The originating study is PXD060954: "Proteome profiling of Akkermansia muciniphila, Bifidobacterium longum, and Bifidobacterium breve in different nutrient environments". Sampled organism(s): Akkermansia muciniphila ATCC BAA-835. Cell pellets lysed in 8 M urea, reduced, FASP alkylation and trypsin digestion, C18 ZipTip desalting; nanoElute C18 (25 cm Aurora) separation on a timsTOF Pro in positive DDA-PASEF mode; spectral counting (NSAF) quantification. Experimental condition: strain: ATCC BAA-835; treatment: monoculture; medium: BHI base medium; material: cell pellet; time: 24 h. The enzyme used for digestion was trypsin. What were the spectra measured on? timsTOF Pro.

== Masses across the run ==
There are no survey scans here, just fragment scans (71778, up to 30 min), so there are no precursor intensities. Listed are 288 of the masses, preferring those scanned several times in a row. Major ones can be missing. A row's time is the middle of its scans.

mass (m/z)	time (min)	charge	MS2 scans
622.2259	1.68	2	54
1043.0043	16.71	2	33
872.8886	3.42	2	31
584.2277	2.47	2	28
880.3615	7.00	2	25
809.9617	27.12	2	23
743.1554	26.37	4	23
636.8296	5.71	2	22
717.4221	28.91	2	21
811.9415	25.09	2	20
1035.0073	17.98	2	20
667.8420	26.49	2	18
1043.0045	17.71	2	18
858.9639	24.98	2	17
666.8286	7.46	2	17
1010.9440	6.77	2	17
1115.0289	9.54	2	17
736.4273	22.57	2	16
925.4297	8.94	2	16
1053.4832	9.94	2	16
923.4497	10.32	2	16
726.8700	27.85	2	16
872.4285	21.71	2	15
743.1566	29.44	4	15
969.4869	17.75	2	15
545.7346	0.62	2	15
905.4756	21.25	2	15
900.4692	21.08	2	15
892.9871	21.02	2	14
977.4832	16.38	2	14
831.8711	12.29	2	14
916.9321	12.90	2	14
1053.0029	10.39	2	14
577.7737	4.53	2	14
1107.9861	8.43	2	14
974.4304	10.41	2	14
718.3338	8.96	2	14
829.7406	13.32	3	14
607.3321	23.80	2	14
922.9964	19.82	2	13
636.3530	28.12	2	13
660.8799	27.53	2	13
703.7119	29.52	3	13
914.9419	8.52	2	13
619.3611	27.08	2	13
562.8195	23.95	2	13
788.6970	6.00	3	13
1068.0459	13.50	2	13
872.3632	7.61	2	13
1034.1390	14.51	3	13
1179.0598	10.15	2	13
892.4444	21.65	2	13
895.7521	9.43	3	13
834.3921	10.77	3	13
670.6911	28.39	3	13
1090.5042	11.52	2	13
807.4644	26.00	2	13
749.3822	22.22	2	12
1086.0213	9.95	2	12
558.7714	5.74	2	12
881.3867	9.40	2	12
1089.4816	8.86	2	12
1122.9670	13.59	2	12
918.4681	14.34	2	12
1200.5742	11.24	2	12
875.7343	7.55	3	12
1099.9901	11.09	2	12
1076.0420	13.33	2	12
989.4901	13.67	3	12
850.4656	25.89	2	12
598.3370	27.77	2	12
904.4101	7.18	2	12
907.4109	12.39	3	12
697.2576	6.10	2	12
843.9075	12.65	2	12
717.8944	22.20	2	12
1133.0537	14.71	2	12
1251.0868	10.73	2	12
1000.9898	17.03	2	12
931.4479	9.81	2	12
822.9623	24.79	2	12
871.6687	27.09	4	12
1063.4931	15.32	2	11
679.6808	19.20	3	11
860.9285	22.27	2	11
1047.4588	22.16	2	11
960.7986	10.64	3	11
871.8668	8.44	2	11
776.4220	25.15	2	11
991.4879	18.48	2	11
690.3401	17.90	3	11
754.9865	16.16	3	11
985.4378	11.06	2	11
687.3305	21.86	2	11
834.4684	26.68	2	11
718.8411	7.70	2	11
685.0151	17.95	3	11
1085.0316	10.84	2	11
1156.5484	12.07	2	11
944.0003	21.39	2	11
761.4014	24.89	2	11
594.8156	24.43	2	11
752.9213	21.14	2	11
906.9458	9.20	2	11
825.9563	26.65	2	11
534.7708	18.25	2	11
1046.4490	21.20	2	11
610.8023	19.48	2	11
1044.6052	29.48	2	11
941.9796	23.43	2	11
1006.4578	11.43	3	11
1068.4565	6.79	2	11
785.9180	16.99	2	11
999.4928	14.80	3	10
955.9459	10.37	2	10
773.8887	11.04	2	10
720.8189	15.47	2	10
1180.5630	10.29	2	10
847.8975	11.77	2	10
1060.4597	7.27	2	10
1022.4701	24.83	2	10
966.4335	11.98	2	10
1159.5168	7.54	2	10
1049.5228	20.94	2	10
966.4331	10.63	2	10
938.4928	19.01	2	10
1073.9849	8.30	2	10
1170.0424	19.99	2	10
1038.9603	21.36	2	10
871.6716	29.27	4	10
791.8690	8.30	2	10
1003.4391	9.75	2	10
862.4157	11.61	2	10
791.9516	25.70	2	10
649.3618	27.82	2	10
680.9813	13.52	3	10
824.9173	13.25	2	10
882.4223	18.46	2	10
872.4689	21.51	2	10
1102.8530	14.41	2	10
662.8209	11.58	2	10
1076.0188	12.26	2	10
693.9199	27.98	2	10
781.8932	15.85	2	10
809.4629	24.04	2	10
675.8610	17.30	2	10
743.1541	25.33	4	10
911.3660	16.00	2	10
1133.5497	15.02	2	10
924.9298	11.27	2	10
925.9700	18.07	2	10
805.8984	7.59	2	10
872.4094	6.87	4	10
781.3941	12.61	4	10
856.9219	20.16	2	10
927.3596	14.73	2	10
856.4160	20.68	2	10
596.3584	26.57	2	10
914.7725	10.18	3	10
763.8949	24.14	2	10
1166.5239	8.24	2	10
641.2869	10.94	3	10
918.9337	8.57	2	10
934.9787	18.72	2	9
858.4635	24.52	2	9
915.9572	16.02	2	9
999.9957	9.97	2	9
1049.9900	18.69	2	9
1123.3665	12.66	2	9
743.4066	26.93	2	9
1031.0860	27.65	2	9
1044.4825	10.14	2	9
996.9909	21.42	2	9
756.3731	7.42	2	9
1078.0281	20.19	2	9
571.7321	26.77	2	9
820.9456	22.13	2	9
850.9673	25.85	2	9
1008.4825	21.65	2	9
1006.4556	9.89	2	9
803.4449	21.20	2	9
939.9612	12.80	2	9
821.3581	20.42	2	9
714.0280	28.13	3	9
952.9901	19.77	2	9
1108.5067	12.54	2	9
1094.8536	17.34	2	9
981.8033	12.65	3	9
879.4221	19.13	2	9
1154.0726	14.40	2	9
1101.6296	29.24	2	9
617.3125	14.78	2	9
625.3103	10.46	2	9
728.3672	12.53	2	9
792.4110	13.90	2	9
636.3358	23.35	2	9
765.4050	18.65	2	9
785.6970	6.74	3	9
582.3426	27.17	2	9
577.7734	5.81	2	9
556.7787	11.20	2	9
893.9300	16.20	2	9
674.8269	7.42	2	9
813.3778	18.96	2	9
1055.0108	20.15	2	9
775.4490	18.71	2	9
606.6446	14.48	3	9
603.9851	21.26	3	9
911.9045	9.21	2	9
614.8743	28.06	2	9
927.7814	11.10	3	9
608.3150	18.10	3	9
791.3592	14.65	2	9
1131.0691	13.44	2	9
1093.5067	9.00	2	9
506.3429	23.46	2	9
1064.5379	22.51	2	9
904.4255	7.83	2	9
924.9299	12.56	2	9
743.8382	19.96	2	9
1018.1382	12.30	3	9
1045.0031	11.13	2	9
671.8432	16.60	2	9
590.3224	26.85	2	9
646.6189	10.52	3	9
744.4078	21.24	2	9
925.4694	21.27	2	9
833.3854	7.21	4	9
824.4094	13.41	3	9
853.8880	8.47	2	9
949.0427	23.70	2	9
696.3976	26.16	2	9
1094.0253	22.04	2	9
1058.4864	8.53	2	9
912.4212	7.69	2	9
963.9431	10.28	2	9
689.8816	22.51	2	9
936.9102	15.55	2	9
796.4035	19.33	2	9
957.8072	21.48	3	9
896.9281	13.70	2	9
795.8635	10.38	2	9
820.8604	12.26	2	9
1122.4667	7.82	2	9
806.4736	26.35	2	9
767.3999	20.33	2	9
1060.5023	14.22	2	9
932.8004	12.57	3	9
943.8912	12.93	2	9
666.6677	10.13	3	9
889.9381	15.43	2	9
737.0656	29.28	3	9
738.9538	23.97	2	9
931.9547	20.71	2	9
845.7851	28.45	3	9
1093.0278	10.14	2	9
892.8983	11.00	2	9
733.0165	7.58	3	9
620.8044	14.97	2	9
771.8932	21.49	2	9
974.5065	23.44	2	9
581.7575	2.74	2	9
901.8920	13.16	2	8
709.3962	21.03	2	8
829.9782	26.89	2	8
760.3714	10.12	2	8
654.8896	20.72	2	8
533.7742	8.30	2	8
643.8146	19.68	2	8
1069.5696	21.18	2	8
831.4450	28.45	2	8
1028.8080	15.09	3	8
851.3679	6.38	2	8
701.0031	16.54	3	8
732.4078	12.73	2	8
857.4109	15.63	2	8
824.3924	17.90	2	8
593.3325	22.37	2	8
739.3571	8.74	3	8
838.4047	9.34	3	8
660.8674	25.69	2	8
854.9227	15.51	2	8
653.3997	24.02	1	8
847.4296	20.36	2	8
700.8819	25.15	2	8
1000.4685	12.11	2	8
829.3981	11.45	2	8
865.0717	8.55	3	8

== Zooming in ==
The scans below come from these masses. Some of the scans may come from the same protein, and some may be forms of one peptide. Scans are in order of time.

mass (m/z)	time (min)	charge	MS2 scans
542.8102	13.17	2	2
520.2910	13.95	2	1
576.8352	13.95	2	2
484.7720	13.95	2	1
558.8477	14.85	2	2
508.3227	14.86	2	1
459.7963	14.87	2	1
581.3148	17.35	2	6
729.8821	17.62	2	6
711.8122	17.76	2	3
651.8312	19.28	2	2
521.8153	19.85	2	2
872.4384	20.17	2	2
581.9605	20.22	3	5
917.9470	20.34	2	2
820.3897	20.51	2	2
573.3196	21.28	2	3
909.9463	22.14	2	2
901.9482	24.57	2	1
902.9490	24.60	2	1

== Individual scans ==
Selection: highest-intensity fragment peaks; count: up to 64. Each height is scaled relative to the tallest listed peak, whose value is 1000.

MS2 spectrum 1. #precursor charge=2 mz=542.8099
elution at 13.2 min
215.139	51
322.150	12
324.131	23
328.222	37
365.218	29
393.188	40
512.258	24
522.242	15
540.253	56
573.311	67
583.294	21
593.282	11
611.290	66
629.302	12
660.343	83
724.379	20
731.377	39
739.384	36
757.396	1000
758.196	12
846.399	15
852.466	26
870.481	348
Peptide call: TIIPSHAFAK
Reliability: 99%
From: Peptidase M20 (Amuc_1759, B2UMM1)
Annotation:
mz,ion
215.14,b2
322.15,int(PSH)
328.22,b3
365.22,y3
393.19,int(PSHA)
540.25,int(PSHAF)
573.31,y5
611.29,int(PSHAFA)
660.34,y6
739.38,y7-H2O
757.40,y7
852.47,y8-H2O
870.48,y8

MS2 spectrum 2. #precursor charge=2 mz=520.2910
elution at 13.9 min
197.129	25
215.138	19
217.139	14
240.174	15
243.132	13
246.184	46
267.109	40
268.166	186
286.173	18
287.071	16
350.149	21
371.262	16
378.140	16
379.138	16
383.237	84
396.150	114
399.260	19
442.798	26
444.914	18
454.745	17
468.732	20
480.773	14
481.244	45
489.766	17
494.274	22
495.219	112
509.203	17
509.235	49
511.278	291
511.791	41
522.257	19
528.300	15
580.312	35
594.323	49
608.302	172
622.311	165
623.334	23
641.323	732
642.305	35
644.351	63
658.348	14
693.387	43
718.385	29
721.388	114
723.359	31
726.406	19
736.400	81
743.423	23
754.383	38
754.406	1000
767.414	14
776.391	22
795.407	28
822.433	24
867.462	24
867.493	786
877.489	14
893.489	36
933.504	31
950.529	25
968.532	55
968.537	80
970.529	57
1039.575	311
Peptide call: ATLLEEHVK
Reliability: 99%
From: Peptidase M20 (Amuc_1759, B2UMM1)
Annotation:
mz,ion
197.13,int(TL-H2O)
215.14,int(TL)
243.13,int(LE)
246.18,y2
267.11,int(EH)
268.17,b3-H2O
286.17,b3
371.26,a4
378.14,int(EEH-H2O)
383.24,y3
396.15,int(EEH)
399.26,b4
494.27,y4-H2O
495.22,int(EEHV)
509.24,int(LEEH)
511.28,precursor-H2O²⁺
528.30,b5
641.32,y5
736.40,y6-H2O
754.41,y6
776.39,b7-H2O
867.49,y7
893.49,b8
950.53,y8-H2O
968.54,y8
1039.58,precursor

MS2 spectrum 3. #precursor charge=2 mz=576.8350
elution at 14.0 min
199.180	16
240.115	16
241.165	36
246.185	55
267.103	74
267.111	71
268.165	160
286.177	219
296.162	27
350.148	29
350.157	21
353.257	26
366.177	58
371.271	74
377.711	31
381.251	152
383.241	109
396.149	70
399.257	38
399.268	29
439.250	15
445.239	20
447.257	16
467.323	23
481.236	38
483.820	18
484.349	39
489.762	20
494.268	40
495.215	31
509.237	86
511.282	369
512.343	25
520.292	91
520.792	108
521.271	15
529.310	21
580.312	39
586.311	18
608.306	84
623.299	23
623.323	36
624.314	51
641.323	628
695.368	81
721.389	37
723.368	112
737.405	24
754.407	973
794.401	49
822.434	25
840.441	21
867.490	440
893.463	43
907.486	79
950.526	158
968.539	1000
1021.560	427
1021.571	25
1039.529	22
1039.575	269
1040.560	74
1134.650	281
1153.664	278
Against scan 2, this peptide measures about 113.09 Da heavier. Shared peaks include that scan's y3, y5, y6, y7 and y8. Moved by the same mass: that scan's b3 to 399.26 (b4 here), b4 to 512.34 (b5 here).
Peptide call: IATLLEEHVK
Reliability: 99%
From: Peptidase M20 (Amuc_1759, B2UMM1)
Annotation:
mz,ion
267.11,int(EH)
268.17,b3-H2O
286.18,b3
366.18,int(EHV)
377.71,y6²⁺
381.25,b4-H2O
383.24,y3
396.15,int(EEH)
399.26,b4
445.24,b8-H2O²⁺
484.35,a5
494.27,y4-H2O
495.22,int(EEHV)
509.24,int(LEEH)
511.28,y9-H2O²⁺
512.34,b5
520.29,y9²⁺
520.79,y9²⁺ 13C
641.32,y5
754.41,y6
867.49,y7
907.49,b8
950.53,y8-H2O
968.54,y8
1021.57,y9-H2O
1039.58,y9

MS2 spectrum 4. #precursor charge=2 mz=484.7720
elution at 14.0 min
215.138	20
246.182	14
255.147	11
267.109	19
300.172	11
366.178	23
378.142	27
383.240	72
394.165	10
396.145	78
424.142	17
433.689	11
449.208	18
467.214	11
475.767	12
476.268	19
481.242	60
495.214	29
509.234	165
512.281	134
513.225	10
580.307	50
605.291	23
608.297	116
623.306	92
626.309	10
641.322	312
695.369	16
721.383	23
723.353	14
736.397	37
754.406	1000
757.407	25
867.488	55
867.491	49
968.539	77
Relative to scan 2, the neutral mass is about 71.04 Da lighter. Shared peaks include scan 2's y2, y3, y5, y6 and y7. Moved by the same mass: that scan's b3 to 215.14 (b2 here).
Peptide call: TLLEEHVK
Reliability: 99%
From: Peptidase M20 (Amuc_1759, B2UMM1)
Annotation:
mz,ion
215.14,b2
246.18,y2
267.11,int(EH)
366.18,int(EHV)
383.24,y3
475.77,precursor-H2O²⁺
495.21,int(EEHV)
509.23,int(LEEH)
512.28,y4
623.31,y5-H2O
641.32,y5
736.40,y6-H2O
754.41,y6
867.49,y7
968.54,precursor

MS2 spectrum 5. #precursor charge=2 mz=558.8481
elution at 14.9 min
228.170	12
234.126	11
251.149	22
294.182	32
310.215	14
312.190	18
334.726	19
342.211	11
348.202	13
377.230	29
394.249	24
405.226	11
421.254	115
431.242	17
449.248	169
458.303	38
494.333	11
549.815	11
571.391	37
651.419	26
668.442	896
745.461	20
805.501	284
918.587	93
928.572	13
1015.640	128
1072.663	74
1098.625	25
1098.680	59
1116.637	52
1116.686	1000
Peptide call: TPLHPIVLAR
Reliability: 99%
From: Peptidase M20 (Amuc_1759, B2UMM1)
Annotation:
mz,ion
251.15,int(LH)
294.18,b3-H2O
312.19,b3
334.73,y6²⁺
342.21,y3-NH3
348.20,int(PLH)
421.25,a4
431.24,b4-H2O
449.25,b4
458.30,y4
494.33,int(PIVLA)
571.39,y5
651.42,y6-NH3
668.44,y6
805.50,y7
918.59,y8
1015.64,y9
1116.69,precursor

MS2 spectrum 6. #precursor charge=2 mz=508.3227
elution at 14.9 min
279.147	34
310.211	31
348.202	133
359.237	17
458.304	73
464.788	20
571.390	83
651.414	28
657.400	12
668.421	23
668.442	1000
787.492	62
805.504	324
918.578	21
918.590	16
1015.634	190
Relative to scan 5, the neutral mass is about 101.05 Da lighter. Recurring here: that scan's y4, y5, y6, y7 and y8. Moved by the same mass: that scan's b4 to 348.20 (b3 here).
Peptide call: PLHPIVLAR
Reliability: 99%
From: Peptidase M20 (Amuc_1759, B2UMM1)
Annotation:
mz,ion
310.21,int(PIV)
348.20,b3
359.24,y3
458.30,y4
571.39,y5
651.41,y6-NH3
657.40,b6
668.44,y6
805.50,y7
918.59,y8
1015.63,precursor

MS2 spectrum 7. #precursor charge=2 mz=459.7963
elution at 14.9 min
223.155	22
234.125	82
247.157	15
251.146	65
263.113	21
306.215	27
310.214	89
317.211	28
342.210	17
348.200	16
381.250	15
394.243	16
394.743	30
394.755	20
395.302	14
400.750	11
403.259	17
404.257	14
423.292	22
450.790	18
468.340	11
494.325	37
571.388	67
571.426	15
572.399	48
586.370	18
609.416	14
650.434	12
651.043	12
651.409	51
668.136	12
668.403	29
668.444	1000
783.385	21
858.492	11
Relative to scan 6, the neutral mass is about 97.05 Da lighter. The peaks in common include that scan's y5 and y6. Moved by the same mass: that scan's b3 to 251.15 (b2 here).
Peptide call: LHPIVLAR
Reliability: 55%
From: Peptidase M20 (Amuc_1759, B2UMM1), if the peptide is right
Annotation:
mz,ion
223.16,a2
251.15,b2
342.21,y3-NH3
348.20,b3
394.74,y7-NH3²⁺
403.26,y7²⁺
423.29,int(PIVL)
450.79,precursor-H2O²⁺
571.39,y5
651.41,y6-NH3
668.44,y6

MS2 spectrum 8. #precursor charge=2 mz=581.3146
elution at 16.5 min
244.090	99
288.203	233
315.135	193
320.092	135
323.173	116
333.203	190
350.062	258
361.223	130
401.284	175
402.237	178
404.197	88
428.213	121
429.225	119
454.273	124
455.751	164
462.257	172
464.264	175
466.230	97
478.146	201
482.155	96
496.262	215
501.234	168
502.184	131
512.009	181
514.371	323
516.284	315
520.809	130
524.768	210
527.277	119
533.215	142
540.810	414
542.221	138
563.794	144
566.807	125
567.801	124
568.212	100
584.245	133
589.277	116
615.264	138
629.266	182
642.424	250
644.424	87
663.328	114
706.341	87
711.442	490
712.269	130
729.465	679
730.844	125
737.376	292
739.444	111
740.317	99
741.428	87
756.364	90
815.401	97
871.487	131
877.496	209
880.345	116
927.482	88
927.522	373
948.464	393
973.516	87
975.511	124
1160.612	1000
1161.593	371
Peptide call: GIDM[Oxidation]SQILLR
Reliability: 99%
From: Peptidase M20 (Amuc_1759, B2UMM1)
Annotation:
mz,ion
288.20,y2
401.28,y3
464.26,y8-CH4SO²⁺
496.26,y8²⁺
514.37,y4
642.42,y5
711.44,y6-H2O
729.47,y6
927.52,y8-CH4SO
973.52,y8-H2O

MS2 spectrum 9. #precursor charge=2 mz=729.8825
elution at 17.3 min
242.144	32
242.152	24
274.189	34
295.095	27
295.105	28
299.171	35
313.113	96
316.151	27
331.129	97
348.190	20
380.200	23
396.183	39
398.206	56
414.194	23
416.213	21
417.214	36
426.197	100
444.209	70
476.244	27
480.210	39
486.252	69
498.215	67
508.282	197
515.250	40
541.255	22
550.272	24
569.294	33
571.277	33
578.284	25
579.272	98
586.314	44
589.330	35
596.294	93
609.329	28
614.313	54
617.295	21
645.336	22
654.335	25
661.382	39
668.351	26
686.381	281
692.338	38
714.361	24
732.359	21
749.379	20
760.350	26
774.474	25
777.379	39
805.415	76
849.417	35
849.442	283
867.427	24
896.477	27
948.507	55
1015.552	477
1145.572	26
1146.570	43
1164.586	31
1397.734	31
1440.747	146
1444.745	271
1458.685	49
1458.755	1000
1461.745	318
Peptide call: EGGSIPIIEEMKR
Reliability: 99%
From: Peptidase M20 (Amuc_1759, B2UMM1)
Annotation:
mz,ion
313.11,b4-H2O
331.13,b4
416.21,a5
426.20,b5-H2O
444.21,b5
508.28,y8²⁺
541.26,b6
654.34,b7
692.34,y5
805.42,y6
896.48,b9
1015.55,y8
1458.76,precursor

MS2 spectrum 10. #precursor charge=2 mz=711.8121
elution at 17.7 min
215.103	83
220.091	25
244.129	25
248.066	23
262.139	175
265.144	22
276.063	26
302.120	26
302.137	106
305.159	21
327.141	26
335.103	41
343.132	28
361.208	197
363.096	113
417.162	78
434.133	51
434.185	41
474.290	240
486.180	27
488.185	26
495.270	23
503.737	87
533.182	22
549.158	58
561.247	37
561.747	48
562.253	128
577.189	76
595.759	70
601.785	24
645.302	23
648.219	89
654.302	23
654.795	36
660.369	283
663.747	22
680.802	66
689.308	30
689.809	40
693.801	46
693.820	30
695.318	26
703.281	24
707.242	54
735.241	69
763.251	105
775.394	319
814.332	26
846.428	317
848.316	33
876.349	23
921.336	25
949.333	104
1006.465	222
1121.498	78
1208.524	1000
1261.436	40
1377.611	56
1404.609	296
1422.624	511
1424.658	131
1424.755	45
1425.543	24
Peptide call: DVSDC[Carbamidomethyl]ADWLVDK
Reliability: 99%
From: Peptidase M20 (Amuc_1759, B2UMM1)
Annotation:
mz,ion
215.10,b2
244.13,y2-H2O
262.14,y2
276.06,int(DC[Carbamidomethyl])
302.14,b3
361.21,y3
363.10,int(SDC[Carbamidomethyl])
417.16,b4
434.13,int(SDC[Carbamidomethyl]A)
474.29,y4
503.74,y8²⁺
533.18,int(C[Carbamidomethyl]ADW)
561.25,y9²⁺
561.75,y9²⁺ 13C
577.19,b5
595.76,y10-H2O²⁺
645.30,y11-H2O²⁺
648.22,b6
654.30,y11²⁺
660.37,y5
763.25,b7
775.39,y6
846.43,y7
921.34,a8
949.33,b8
1006.47,y8
1121.50,y9
1208.52,y10
1422.62,precursor

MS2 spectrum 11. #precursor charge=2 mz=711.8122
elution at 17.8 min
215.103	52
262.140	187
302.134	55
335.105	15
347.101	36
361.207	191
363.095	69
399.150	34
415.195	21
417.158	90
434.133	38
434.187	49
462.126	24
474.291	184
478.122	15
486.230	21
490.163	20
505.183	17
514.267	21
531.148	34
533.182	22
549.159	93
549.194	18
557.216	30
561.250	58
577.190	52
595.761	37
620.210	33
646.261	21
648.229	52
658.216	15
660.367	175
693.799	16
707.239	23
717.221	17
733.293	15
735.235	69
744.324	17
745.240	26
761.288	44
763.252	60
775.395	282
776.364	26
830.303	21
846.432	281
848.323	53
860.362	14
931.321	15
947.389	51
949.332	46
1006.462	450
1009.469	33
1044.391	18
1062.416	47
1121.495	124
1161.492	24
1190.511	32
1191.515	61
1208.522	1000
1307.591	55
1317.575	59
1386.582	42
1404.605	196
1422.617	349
Same precursor as scan 10 and at about the same time. The peaks in common include scan 10's y4, y5, y6, y7, y8, y9, y9²⁺ and y10.
Peptide call: DVSDC[Carbamidomethyl]ADWLVDK
Reliability: 99%
From: Peptidase M20 (Amuc_1759, B2UMM1)
Annotation:
mz,ion
215.10,b2
262.14,y2
302.13,b3
347.10,int(DC[Carbamidomethyl]A)
361.21,y3
363.10,int(SDC[Carbamidomethyl])
399.15,b4-H2O
415.20,int(DWL)
417.16,b4
434.13,int(SDC[Carbamidomethyl]A)
462.13,int(DC[Carbamidomethyl]AD)
474.29,y4
486.23,int(ADWL)
514.27,int(DWLV)
533.18,int(C[Carbamidomethyl]ADW)
549.19,a5
561.25,y9²⁺
577.19,b5
595.76,y10-H2O²⁺
648.23,b6
660.37,y5
745.24,b7-H2O
763.25,b7
775.40,y6
846.43,y7
931.32,b8-H2O
949.33,b8
1006.46,y8
1062.42,b9
1121.50,y9
1161.49,b10
1190.51,y10-H2O
1208.52,y10
1307.59,y11
1422.62,precursor

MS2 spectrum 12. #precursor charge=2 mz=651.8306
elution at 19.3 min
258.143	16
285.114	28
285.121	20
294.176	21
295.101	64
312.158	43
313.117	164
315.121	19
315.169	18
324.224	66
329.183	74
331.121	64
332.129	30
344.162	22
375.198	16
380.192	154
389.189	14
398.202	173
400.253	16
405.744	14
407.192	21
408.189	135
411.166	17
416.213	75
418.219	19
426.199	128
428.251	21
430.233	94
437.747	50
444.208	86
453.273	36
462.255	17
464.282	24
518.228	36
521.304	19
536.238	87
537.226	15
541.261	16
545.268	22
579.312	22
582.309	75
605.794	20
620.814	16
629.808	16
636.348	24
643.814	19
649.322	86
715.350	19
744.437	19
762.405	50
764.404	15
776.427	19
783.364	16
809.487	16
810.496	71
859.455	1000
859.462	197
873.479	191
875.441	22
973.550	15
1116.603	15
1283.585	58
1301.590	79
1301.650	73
Against scan 9, the neutral mass is about 156.10 Da lighter. The peaks in common include that scan's b4, b5 and b6. Moved by the same mass, divided by the ion's charge: scan 9's y5 to 536.24 (y4 here), y6 to 649.32 (y5 here), y8 to 859.46 (y7 here), y8²⁺ to 430.23 (y7²⁺ here).
Peptide call: EGGSIPIIEEMK
Reliability: 99%
From: Peptidase M20 (Amuc_1759, B2UMM1)
Annotation:
mz,ion
258.14,int(GSI)
313.12,b4-H2O
331.12,b4
389.19,y3-H2O
407.19,y3
416.21,a5
426.20,b5-H2O
430.23,y7²⁺
444.21,b5
453.27,int(PIIE)
518.23,y4-H2O
536.24,y4
541.26,b6
582.31,int(PIIEE)
649.32,y5
762.41,y6
859.46,y7
1116.60,y10
Probably co-isolated: LTNVPM[Oxidation]LEVLR (2+), giving b3 329.18, b4 428.25, y6 776.43, y7 873.48

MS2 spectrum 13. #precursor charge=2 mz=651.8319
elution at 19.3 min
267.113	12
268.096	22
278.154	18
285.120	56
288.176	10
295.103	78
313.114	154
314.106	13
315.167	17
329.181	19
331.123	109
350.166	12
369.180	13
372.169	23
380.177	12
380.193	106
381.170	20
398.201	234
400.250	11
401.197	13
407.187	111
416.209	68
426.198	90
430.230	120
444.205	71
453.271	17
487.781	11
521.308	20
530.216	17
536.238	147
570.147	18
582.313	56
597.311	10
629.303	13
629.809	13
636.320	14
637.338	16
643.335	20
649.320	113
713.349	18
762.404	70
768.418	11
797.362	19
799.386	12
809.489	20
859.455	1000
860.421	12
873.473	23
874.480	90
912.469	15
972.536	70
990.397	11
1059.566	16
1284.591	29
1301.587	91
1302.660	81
Same precursor as scan 12 and at about the same time. Recurring here: that scan's b4, b5, y3, y4, y5, y6, y7 and y7²⁺.
Peptide call: EGGSIPIIEEMK
Reliability: 99%
From: Peptidase M20 (Amuc_1759, B2UMM1)
Annotation:
mz,ion
278.15,y2
313.11,b4-H2O
315.17,int(GGSI)
331.12,b4
407.19,y3
416.21,a5
426.20,b5-H2O
430.23,y7²⁺
444.21,b5
453.27,int(PIIE)
536.24,y4
582.31,int(PIIEE)
649.32,y5
713.35,int(PIIEEM)
762.40,y6
859.46,y7
972.54,y8
1059.57,y9
1302.66,precursor

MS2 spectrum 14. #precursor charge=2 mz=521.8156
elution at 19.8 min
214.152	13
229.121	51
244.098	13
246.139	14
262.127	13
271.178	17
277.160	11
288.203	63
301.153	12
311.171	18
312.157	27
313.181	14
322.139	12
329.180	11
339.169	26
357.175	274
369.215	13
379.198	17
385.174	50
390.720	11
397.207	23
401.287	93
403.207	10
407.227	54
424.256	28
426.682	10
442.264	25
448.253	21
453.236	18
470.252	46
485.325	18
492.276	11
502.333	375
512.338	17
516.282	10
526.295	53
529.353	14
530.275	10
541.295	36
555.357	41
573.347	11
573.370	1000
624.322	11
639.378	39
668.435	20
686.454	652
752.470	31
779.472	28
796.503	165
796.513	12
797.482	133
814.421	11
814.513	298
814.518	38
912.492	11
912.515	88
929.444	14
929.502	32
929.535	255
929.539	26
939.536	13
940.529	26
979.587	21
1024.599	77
Peptide call: LDQLATLLR
Reliability: 99%
From: Peptidase M20 (Amuc_1759, B2UMM1)
Annotation:
mz,ion
271.18,y2-NH3
288.20,y2
329.18,a3
339.17,b3-H2O
357.18,b3
401.29,y3
453.24,b4-NH3
502.33,y4
541.30,b5
555.36,y5-H2O
573.37,y5
686.45,y6
796.50,y7-H2O
797.48,y7-NH3
814.51,y7
912.52,y8-NH3
929.54,y8

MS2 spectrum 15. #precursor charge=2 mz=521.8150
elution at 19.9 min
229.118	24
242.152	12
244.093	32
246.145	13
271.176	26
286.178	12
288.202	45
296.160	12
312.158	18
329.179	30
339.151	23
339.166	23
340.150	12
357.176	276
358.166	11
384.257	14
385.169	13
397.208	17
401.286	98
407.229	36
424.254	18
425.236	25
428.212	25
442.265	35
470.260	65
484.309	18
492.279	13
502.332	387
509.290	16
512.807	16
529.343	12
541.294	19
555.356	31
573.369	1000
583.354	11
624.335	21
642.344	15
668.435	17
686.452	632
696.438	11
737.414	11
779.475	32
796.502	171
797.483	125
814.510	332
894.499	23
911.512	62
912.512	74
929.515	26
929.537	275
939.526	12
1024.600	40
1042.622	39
Same precursor as scan 14 and at about the same time. The peaks in common include scan 14's b5, y2, y3, y4, y5, y6, y7 and y8.
Peptide call: LDQLATLLR
Reliability: 99%
From: Peptidase M20 (Amuc_1759, B2UMM1)
Annotation:
mz,ion
229.12,b2
244.09,int(DQ)
271.18,y2-NH3
288.20,y2
329.18,a3
339.17,b3-H2O
340.15,b3-NH3
357.18,b3
384.26,y3-NH3
401.29,y3
428.21,int(DQLA)
442.27,a4
470.26,b4
502.33,y4
512.81,precursor-H2O²⁺
541.29,b5
555.36,y5-H2O
573.37,y5
624.34,b6-H2O
642.34,b6
686.45,y6
737.41,b7-H2O
796.50,y7-H2O
797.48,y7-NH3
814.51,y7
912.51,y8-NH3
929.54,y8
1042.62,precursor

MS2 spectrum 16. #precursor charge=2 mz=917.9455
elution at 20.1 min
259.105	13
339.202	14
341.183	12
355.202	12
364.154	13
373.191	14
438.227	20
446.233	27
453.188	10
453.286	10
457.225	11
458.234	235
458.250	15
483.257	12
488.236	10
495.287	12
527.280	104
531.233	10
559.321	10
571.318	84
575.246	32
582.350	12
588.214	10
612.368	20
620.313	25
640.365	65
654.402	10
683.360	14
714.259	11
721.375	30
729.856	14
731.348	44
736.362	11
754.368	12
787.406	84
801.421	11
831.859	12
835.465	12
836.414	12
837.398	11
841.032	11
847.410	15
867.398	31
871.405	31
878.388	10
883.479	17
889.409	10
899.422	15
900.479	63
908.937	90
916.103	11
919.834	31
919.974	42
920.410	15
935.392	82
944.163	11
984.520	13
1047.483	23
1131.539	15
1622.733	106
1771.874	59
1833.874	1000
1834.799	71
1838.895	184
Peptide call: VLGADALM[Oxidation]LGM[Oxidation]C[Carbamidomethyl]LPDAR
Reliability: 99%
From: Peptidase M20 (Amuc_1759, B2UMM1)
Annotation:
mz,ion
438.23,b5-H2O
458.23,y4
527.28,b6
571.32,y5
612.37,a7
640.37,b7
731.35,y6
787.41,b8
871.41,y8-CH4SO
878.39,y7
900.48,b9
908.94,precursor-H2O²⁺
935.39,y8
1622.73,y15

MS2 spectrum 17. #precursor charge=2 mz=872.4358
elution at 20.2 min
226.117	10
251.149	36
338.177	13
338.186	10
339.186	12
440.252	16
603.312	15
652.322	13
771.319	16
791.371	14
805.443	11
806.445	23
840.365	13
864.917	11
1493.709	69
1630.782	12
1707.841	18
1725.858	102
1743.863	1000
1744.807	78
Peptide call: IHSPNENFPVDLFSK
Reliability: 90%
From: Peptidase M20 (Amuc_1759, B2UMM1)
Annotation:
mz,ion
251.15,b2
805.44,y7
1493.71,y13
1630.78,y14
1743.86,precursor

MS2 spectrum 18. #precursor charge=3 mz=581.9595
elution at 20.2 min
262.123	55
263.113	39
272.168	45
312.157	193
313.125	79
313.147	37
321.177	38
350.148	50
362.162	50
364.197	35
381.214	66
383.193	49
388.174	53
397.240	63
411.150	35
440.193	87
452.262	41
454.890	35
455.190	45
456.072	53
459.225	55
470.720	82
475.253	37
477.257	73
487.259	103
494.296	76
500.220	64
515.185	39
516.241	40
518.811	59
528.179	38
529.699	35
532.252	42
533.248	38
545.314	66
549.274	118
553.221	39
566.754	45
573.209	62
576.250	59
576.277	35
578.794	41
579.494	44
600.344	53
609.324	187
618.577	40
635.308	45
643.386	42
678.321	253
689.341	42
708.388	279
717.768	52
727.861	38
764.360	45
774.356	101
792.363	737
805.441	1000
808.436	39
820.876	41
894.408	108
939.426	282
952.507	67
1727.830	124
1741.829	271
Peptide call: IHSPNENFPVDLFSK
Reliability: 99%
From: Peptidase M20 (Amuc_1759, B2UMM1)
Annotation:
mz,ion
312.16,int(PVD)
381.21,y3
388.17,b7-NH3²⁺
455.19,int(PNEN)
459.23,int(FPVD)
475.25,int(VDLF)
494.30,y4
532.25,b5-NH3
549.27,b5
576.28,precursor-NH3³⁺
609.32,y5
678.32,b6
708.39,y6
764.36,a7
774.36,b7-H2O
792.36,b7
805.44,y7
939.43,b8
952.51,y8

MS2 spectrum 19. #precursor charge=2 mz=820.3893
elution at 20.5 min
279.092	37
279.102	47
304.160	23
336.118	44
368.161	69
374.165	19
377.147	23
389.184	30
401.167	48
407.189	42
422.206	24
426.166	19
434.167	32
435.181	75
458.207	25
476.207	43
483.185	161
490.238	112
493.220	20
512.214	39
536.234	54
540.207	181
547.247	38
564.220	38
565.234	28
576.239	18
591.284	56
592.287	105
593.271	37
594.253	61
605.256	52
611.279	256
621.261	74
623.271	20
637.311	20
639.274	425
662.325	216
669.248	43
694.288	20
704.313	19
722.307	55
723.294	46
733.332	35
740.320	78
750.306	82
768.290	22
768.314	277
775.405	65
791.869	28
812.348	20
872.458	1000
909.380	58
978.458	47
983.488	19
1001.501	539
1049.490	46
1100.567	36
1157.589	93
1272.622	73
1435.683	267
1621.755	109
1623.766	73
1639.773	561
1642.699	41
Peptide call: GFYDGVEPIATWER
Reliability: 99%
From: Peptidase M20 (Amuc_1759, B2UMM1)
Annotation:
mz,ion
304.16,y2
336.12,int(YDG)
368.16,b3
401.17,int(DGVE)
426.17,int(FYD)
483.19,b4
490.24,y3
512.21,a5
540.21,b5
591.28,y4
611.28,a6
621.26,b6-H2O
639.27,b6
662.33,y5
740.32,a7
750.31,b7-H2O
768.31,b7
775.41,y6
791.87,y13²⁺
872.46,y7
978.46,b9
983.49,y8-H2O
1001.50,y8
1049.49,b10
1100.57,y9
1157.59,y10
1272.62,y11
1435.68,y12
1639.77,precursor
Probably co-isolated: DGNFIWPGYGDNMR (2+), giving b4 434.17, b5 547.25, b6 733.33, y8 909.38

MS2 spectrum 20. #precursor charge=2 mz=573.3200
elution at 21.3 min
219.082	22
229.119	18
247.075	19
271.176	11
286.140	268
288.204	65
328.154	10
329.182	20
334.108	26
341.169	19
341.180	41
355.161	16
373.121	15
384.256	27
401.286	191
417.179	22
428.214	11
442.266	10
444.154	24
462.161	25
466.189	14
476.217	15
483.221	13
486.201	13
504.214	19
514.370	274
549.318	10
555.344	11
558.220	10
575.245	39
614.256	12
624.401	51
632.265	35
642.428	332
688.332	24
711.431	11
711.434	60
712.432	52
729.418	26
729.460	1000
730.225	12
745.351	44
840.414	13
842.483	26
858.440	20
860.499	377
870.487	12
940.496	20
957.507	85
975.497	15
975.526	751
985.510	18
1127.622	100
Relative to scan 8, the neutral mass is about 15.99 Da lighter. The peaks in common include scan 8's y2, y3, y4, y5 and y6.
Peptide call: GIDMSQILLR
Reliability: 99%
From: Peptidase M20 (Amuc_1759, B2UMM1)
Annotation:
mz,ion
229.12,int(ID)
247.08,int(DM)
271.18,y2-NH3
286.14,b3
288.20,y2
329.18,int(SQI)
334.11,int(DMS)
384.26,y3-NH3
401.29,y3
417.18,b4
442.27,int(SQIL)
462.16,int(DMSQ)
476.22,a5
486.20,b5-H2O
504.21,b5
514.37,y4
614.26,b6-H2O
632.27,b6
642.43,y5
712.43,y6-NH3
729.46,y6
745.35,b7
842.48,y7-H2O
858.44,b8
860.50,y7
957.51,y8-H2O
975.53,y8

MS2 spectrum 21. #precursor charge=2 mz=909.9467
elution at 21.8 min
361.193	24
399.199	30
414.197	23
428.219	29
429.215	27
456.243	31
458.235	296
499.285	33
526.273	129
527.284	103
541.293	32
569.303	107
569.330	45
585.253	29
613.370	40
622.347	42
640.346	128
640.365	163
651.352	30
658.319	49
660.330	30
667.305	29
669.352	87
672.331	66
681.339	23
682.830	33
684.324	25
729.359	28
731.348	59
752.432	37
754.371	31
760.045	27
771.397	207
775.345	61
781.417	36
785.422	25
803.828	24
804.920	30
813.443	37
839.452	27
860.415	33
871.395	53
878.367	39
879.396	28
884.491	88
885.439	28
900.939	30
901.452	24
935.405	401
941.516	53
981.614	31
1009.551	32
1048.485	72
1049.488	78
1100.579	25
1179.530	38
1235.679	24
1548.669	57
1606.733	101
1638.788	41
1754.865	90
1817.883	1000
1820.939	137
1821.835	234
Compared with scan 16, the neutral mass is about 16.00 Da lighter. The peaks in common include scan 16's b6, b7, y4, y6 and y8. Moved by the same mass: that scan's b8 to 771.40, b9 to 884.49, y15 to 1606.73.
Peptide call: VLGADALMLGM[Oxidation]C[Carbamidomethyl]LPDAR
Reliability: 99%
From: Peptidase M20 (Amuc_1759, B2UMM1)
Annotation:
mz,ion
456.24,b5
458.24,y4
499.29,a6
527.28,b6
622.35,b7-H2O
640.37,b7
731.35,y6
771.40,b8
860.42,y16²⁺
884.49,b9
900.94,precursor-H2O²⁺
935.41,y8
941.52,b10
1048.49,y9
1049.49,y9 13C
1179.53,y10
1606.73,y15

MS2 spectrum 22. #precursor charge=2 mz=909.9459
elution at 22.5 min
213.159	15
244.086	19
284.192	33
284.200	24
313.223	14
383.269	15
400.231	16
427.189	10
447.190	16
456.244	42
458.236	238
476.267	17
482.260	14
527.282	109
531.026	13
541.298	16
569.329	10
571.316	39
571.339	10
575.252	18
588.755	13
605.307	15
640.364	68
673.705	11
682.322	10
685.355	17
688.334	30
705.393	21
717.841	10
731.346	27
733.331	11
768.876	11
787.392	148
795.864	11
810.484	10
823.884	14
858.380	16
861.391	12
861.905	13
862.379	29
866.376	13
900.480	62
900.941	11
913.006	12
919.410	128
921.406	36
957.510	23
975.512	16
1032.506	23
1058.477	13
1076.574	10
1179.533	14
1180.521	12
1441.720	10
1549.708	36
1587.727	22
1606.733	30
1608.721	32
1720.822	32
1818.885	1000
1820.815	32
The same precursor as scan 21. A modification may sit on another residue here, which would move the fragments between the two sites. Shared peaks include that scan's b5, b6, b7, y4, y6, y10 and y15.
Peptide call: VLGADALM[Oxidation]LGMC[Carbamidomethyl]LPDAR
Reliability: 99%
From: Peptidase M20 (Amuc_1759, B2UMM1)
Annotation:
mz,ion
213.16,b2
447.19,int(DALM[Oxidation])
456.24,b5
458.24,y4
527.28,b6
571.32,y5
640.36,b7
682.32,y12²⁺
731.35,y6
787.39,b8
862.38,y7
900.48,b9
900.94,precursor-H2O²⁺
919.41,y8
957.51,b10
1032.51,y9
1179.53,y10
1549.71,y14
1606.73,y15
1818.89,precursor

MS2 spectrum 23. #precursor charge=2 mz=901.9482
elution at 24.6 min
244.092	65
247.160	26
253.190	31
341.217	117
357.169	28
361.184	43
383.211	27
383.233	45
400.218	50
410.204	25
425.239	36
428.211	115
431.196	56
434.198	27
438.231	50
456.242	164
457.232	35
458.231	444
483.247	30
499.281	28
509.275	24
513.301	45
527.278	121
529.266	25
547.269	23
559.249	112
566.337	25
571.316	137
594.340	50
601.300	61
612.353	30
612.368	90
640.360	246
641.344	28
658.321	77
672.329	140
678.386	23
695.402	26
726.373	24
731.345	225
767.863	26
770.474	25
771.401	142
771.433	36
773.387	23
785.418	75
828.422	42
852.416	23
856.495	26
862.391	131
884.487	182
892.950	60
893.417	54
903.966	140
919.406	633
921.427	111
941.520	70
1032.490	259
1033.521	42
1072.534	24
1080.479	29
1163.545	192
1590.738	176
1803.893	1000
Compared with scan 22, this peptide measures about 16.00 Da lighter. The peaks in common include scan 22's b6, b7, y4, y5, y6, y7, y8 and y9. Shifted by that mass: that scan's b8 to 771.40, b9 to 884.49, b10 to 941.52, y10 to 1163.55, y15 to 1590.74.
Peptide call: VLGADALMLGMC[Carbamidomethyl]LPDAR
Reliability: 99%
From: Peptidase M20 (Amuc_1759, B2UMM1)
Annotation:
mz,ion
244.09,int(GAD)
341.22,b4
361.18,y3
431.20,int(DALM)
438.23,b5-H2O
456.24,b5
458.23,y4
499.28,a6
509.28,b6-H2O
527.28,b6
571.32,y5
612.37,a7
640.36,b7
731.35,y6
771.40,b8
852.42,y16²⁺
856.50,a9
862.39,y7
884.49,b9
892.95,precursor-H2O²⁺
893.42,precursor-NH3²⁺
919.41,y8
941.52,b10
1032.49,y9
1072.53,b11
1163.55,y10
1590.74,y15

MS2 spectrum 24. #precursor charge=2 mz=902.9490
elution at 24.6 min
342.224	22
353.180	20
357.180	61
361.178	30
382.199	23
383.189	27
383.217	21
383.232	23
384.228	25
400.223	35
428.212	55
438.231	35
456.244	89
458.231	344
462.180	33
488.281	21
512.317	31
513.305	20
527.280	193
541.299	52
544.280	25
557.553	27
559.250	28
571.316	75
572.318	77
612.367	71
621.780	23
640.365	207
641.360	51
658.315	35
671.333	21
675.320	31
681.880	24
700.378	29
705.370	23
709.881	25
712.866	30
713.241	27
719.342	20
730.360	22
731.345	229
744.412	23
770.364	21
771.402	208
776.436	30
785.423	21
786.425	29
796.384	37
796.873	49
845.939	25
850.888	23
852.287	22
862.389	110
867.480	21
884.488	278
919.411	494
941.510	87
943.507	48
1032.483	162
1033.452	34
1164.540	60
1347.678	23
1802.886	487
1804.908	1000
Peptide call: VLGADALMLGMC[Carbamidomethyl]LPDAR picked at isotope +2
Reliability: 99%
From: Peptidase M20 (Amuc_1759, B2UMM1)
Annotation:
mz,ion
361.18,y3
438.23,b5-H2O
456.24,b5
458.23,y4
462.18,int(LGMC[Carbamidomethyl])
527.28,b6
571.32,y5
572.32,y5 13C
612.37,a7
640.37,b7
731.35,y6
771.40,b8
862.39,y7
884.49,b9
919.41,y8
941.51,b10
1032.48,y9
1802.89,precursor

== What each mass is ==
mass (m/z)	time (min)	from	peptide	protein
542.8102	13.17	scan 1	TIIPSHAFAK	Peptidase M20 (B2UMM1)
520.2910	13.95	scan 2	ATLLEEHVK	Peptidase M20 (B2UMM1)
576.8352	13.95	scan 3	IATLLEEHVK	Peptidase M20 (B2UMM1)
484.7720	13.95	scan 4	TLLEEHVK	Peptidase M20 (B2UMM1)
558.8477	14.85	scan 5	TPLHPIVLAR	Peptidase M20 (B2UMM1)
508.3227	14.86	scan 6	PLHPIVLAR	Peptidase M20 (B2UMM1)
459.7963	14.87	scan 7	LHPIVLAR (uncertain)	Peptidase M20 (B2UMM1), if the peptide is right
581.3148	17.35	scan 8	GIDM[Oxidation]SQILLR	Peptidase M20 (B2UMM1)
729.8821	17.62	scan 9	EGGSIPIIEEMKR	Peptidase M20 (B2UMM1)
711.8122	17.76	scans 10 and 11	DVSDC[Carbamidomethyl]ADWLVDK	Peptidase M20 (B2UMM1)
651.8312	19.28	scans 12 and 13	EGGSIPIIEEMK	Peptidase M20 (B2UMM1)
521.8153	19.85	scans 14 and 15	LDQLATLLR	Peptidase M20 (B2UMM1)
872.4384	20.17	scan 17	IHSPNENFPVDLFSK	Peptidase M20 (B2UMM1)
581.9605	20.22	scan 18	IHSPNENFPVDLFSK	Peptidase M20 (B2UMM1)
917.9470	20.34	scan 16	VLGADALM[Oxidation]LGM[Oxidation]C[Carbamidomethyl]LPDAR	Peptidase M20 (B2UMM1)
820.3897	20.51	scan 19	GFYDGVEPIATWER	Peptidase M20 (B2UMM1)
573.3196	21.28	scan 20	GIDMSQILLR	Peptidase M20 (B2UMM1)
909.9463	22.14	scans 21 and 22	VLGADALMLGM[Oxidation]C[Carbamidomethyl]LPDAR	Peptidase M20 (B2UMM1)
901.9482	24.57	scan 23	VLGADALMLGMC[Carbamidomethyl]LPDAR	Peptidase M20 (B2UMM1)
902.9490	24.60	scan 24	VLGADALMLGMC[Carbamidomethyl]LPDAR picked at isotope +2	Peptidase M20 (B2UMM1)

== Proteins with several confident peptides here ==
- Scans 1, 2, 3, 4, 5, 6, 8, 9, 10, 11, 12, 13, 14, 15, 16, 17, 18, 19, 20, 21, 22, 23 and 24: 14 peptides of Peptidase M20 (Amuc_1759, B2UMM1). These scans cover residues 23-31, 44-55, 68-77, 253-266, 323-332, 346-355 and 404-458 of its 465 residues. Scan 7 may belong here too.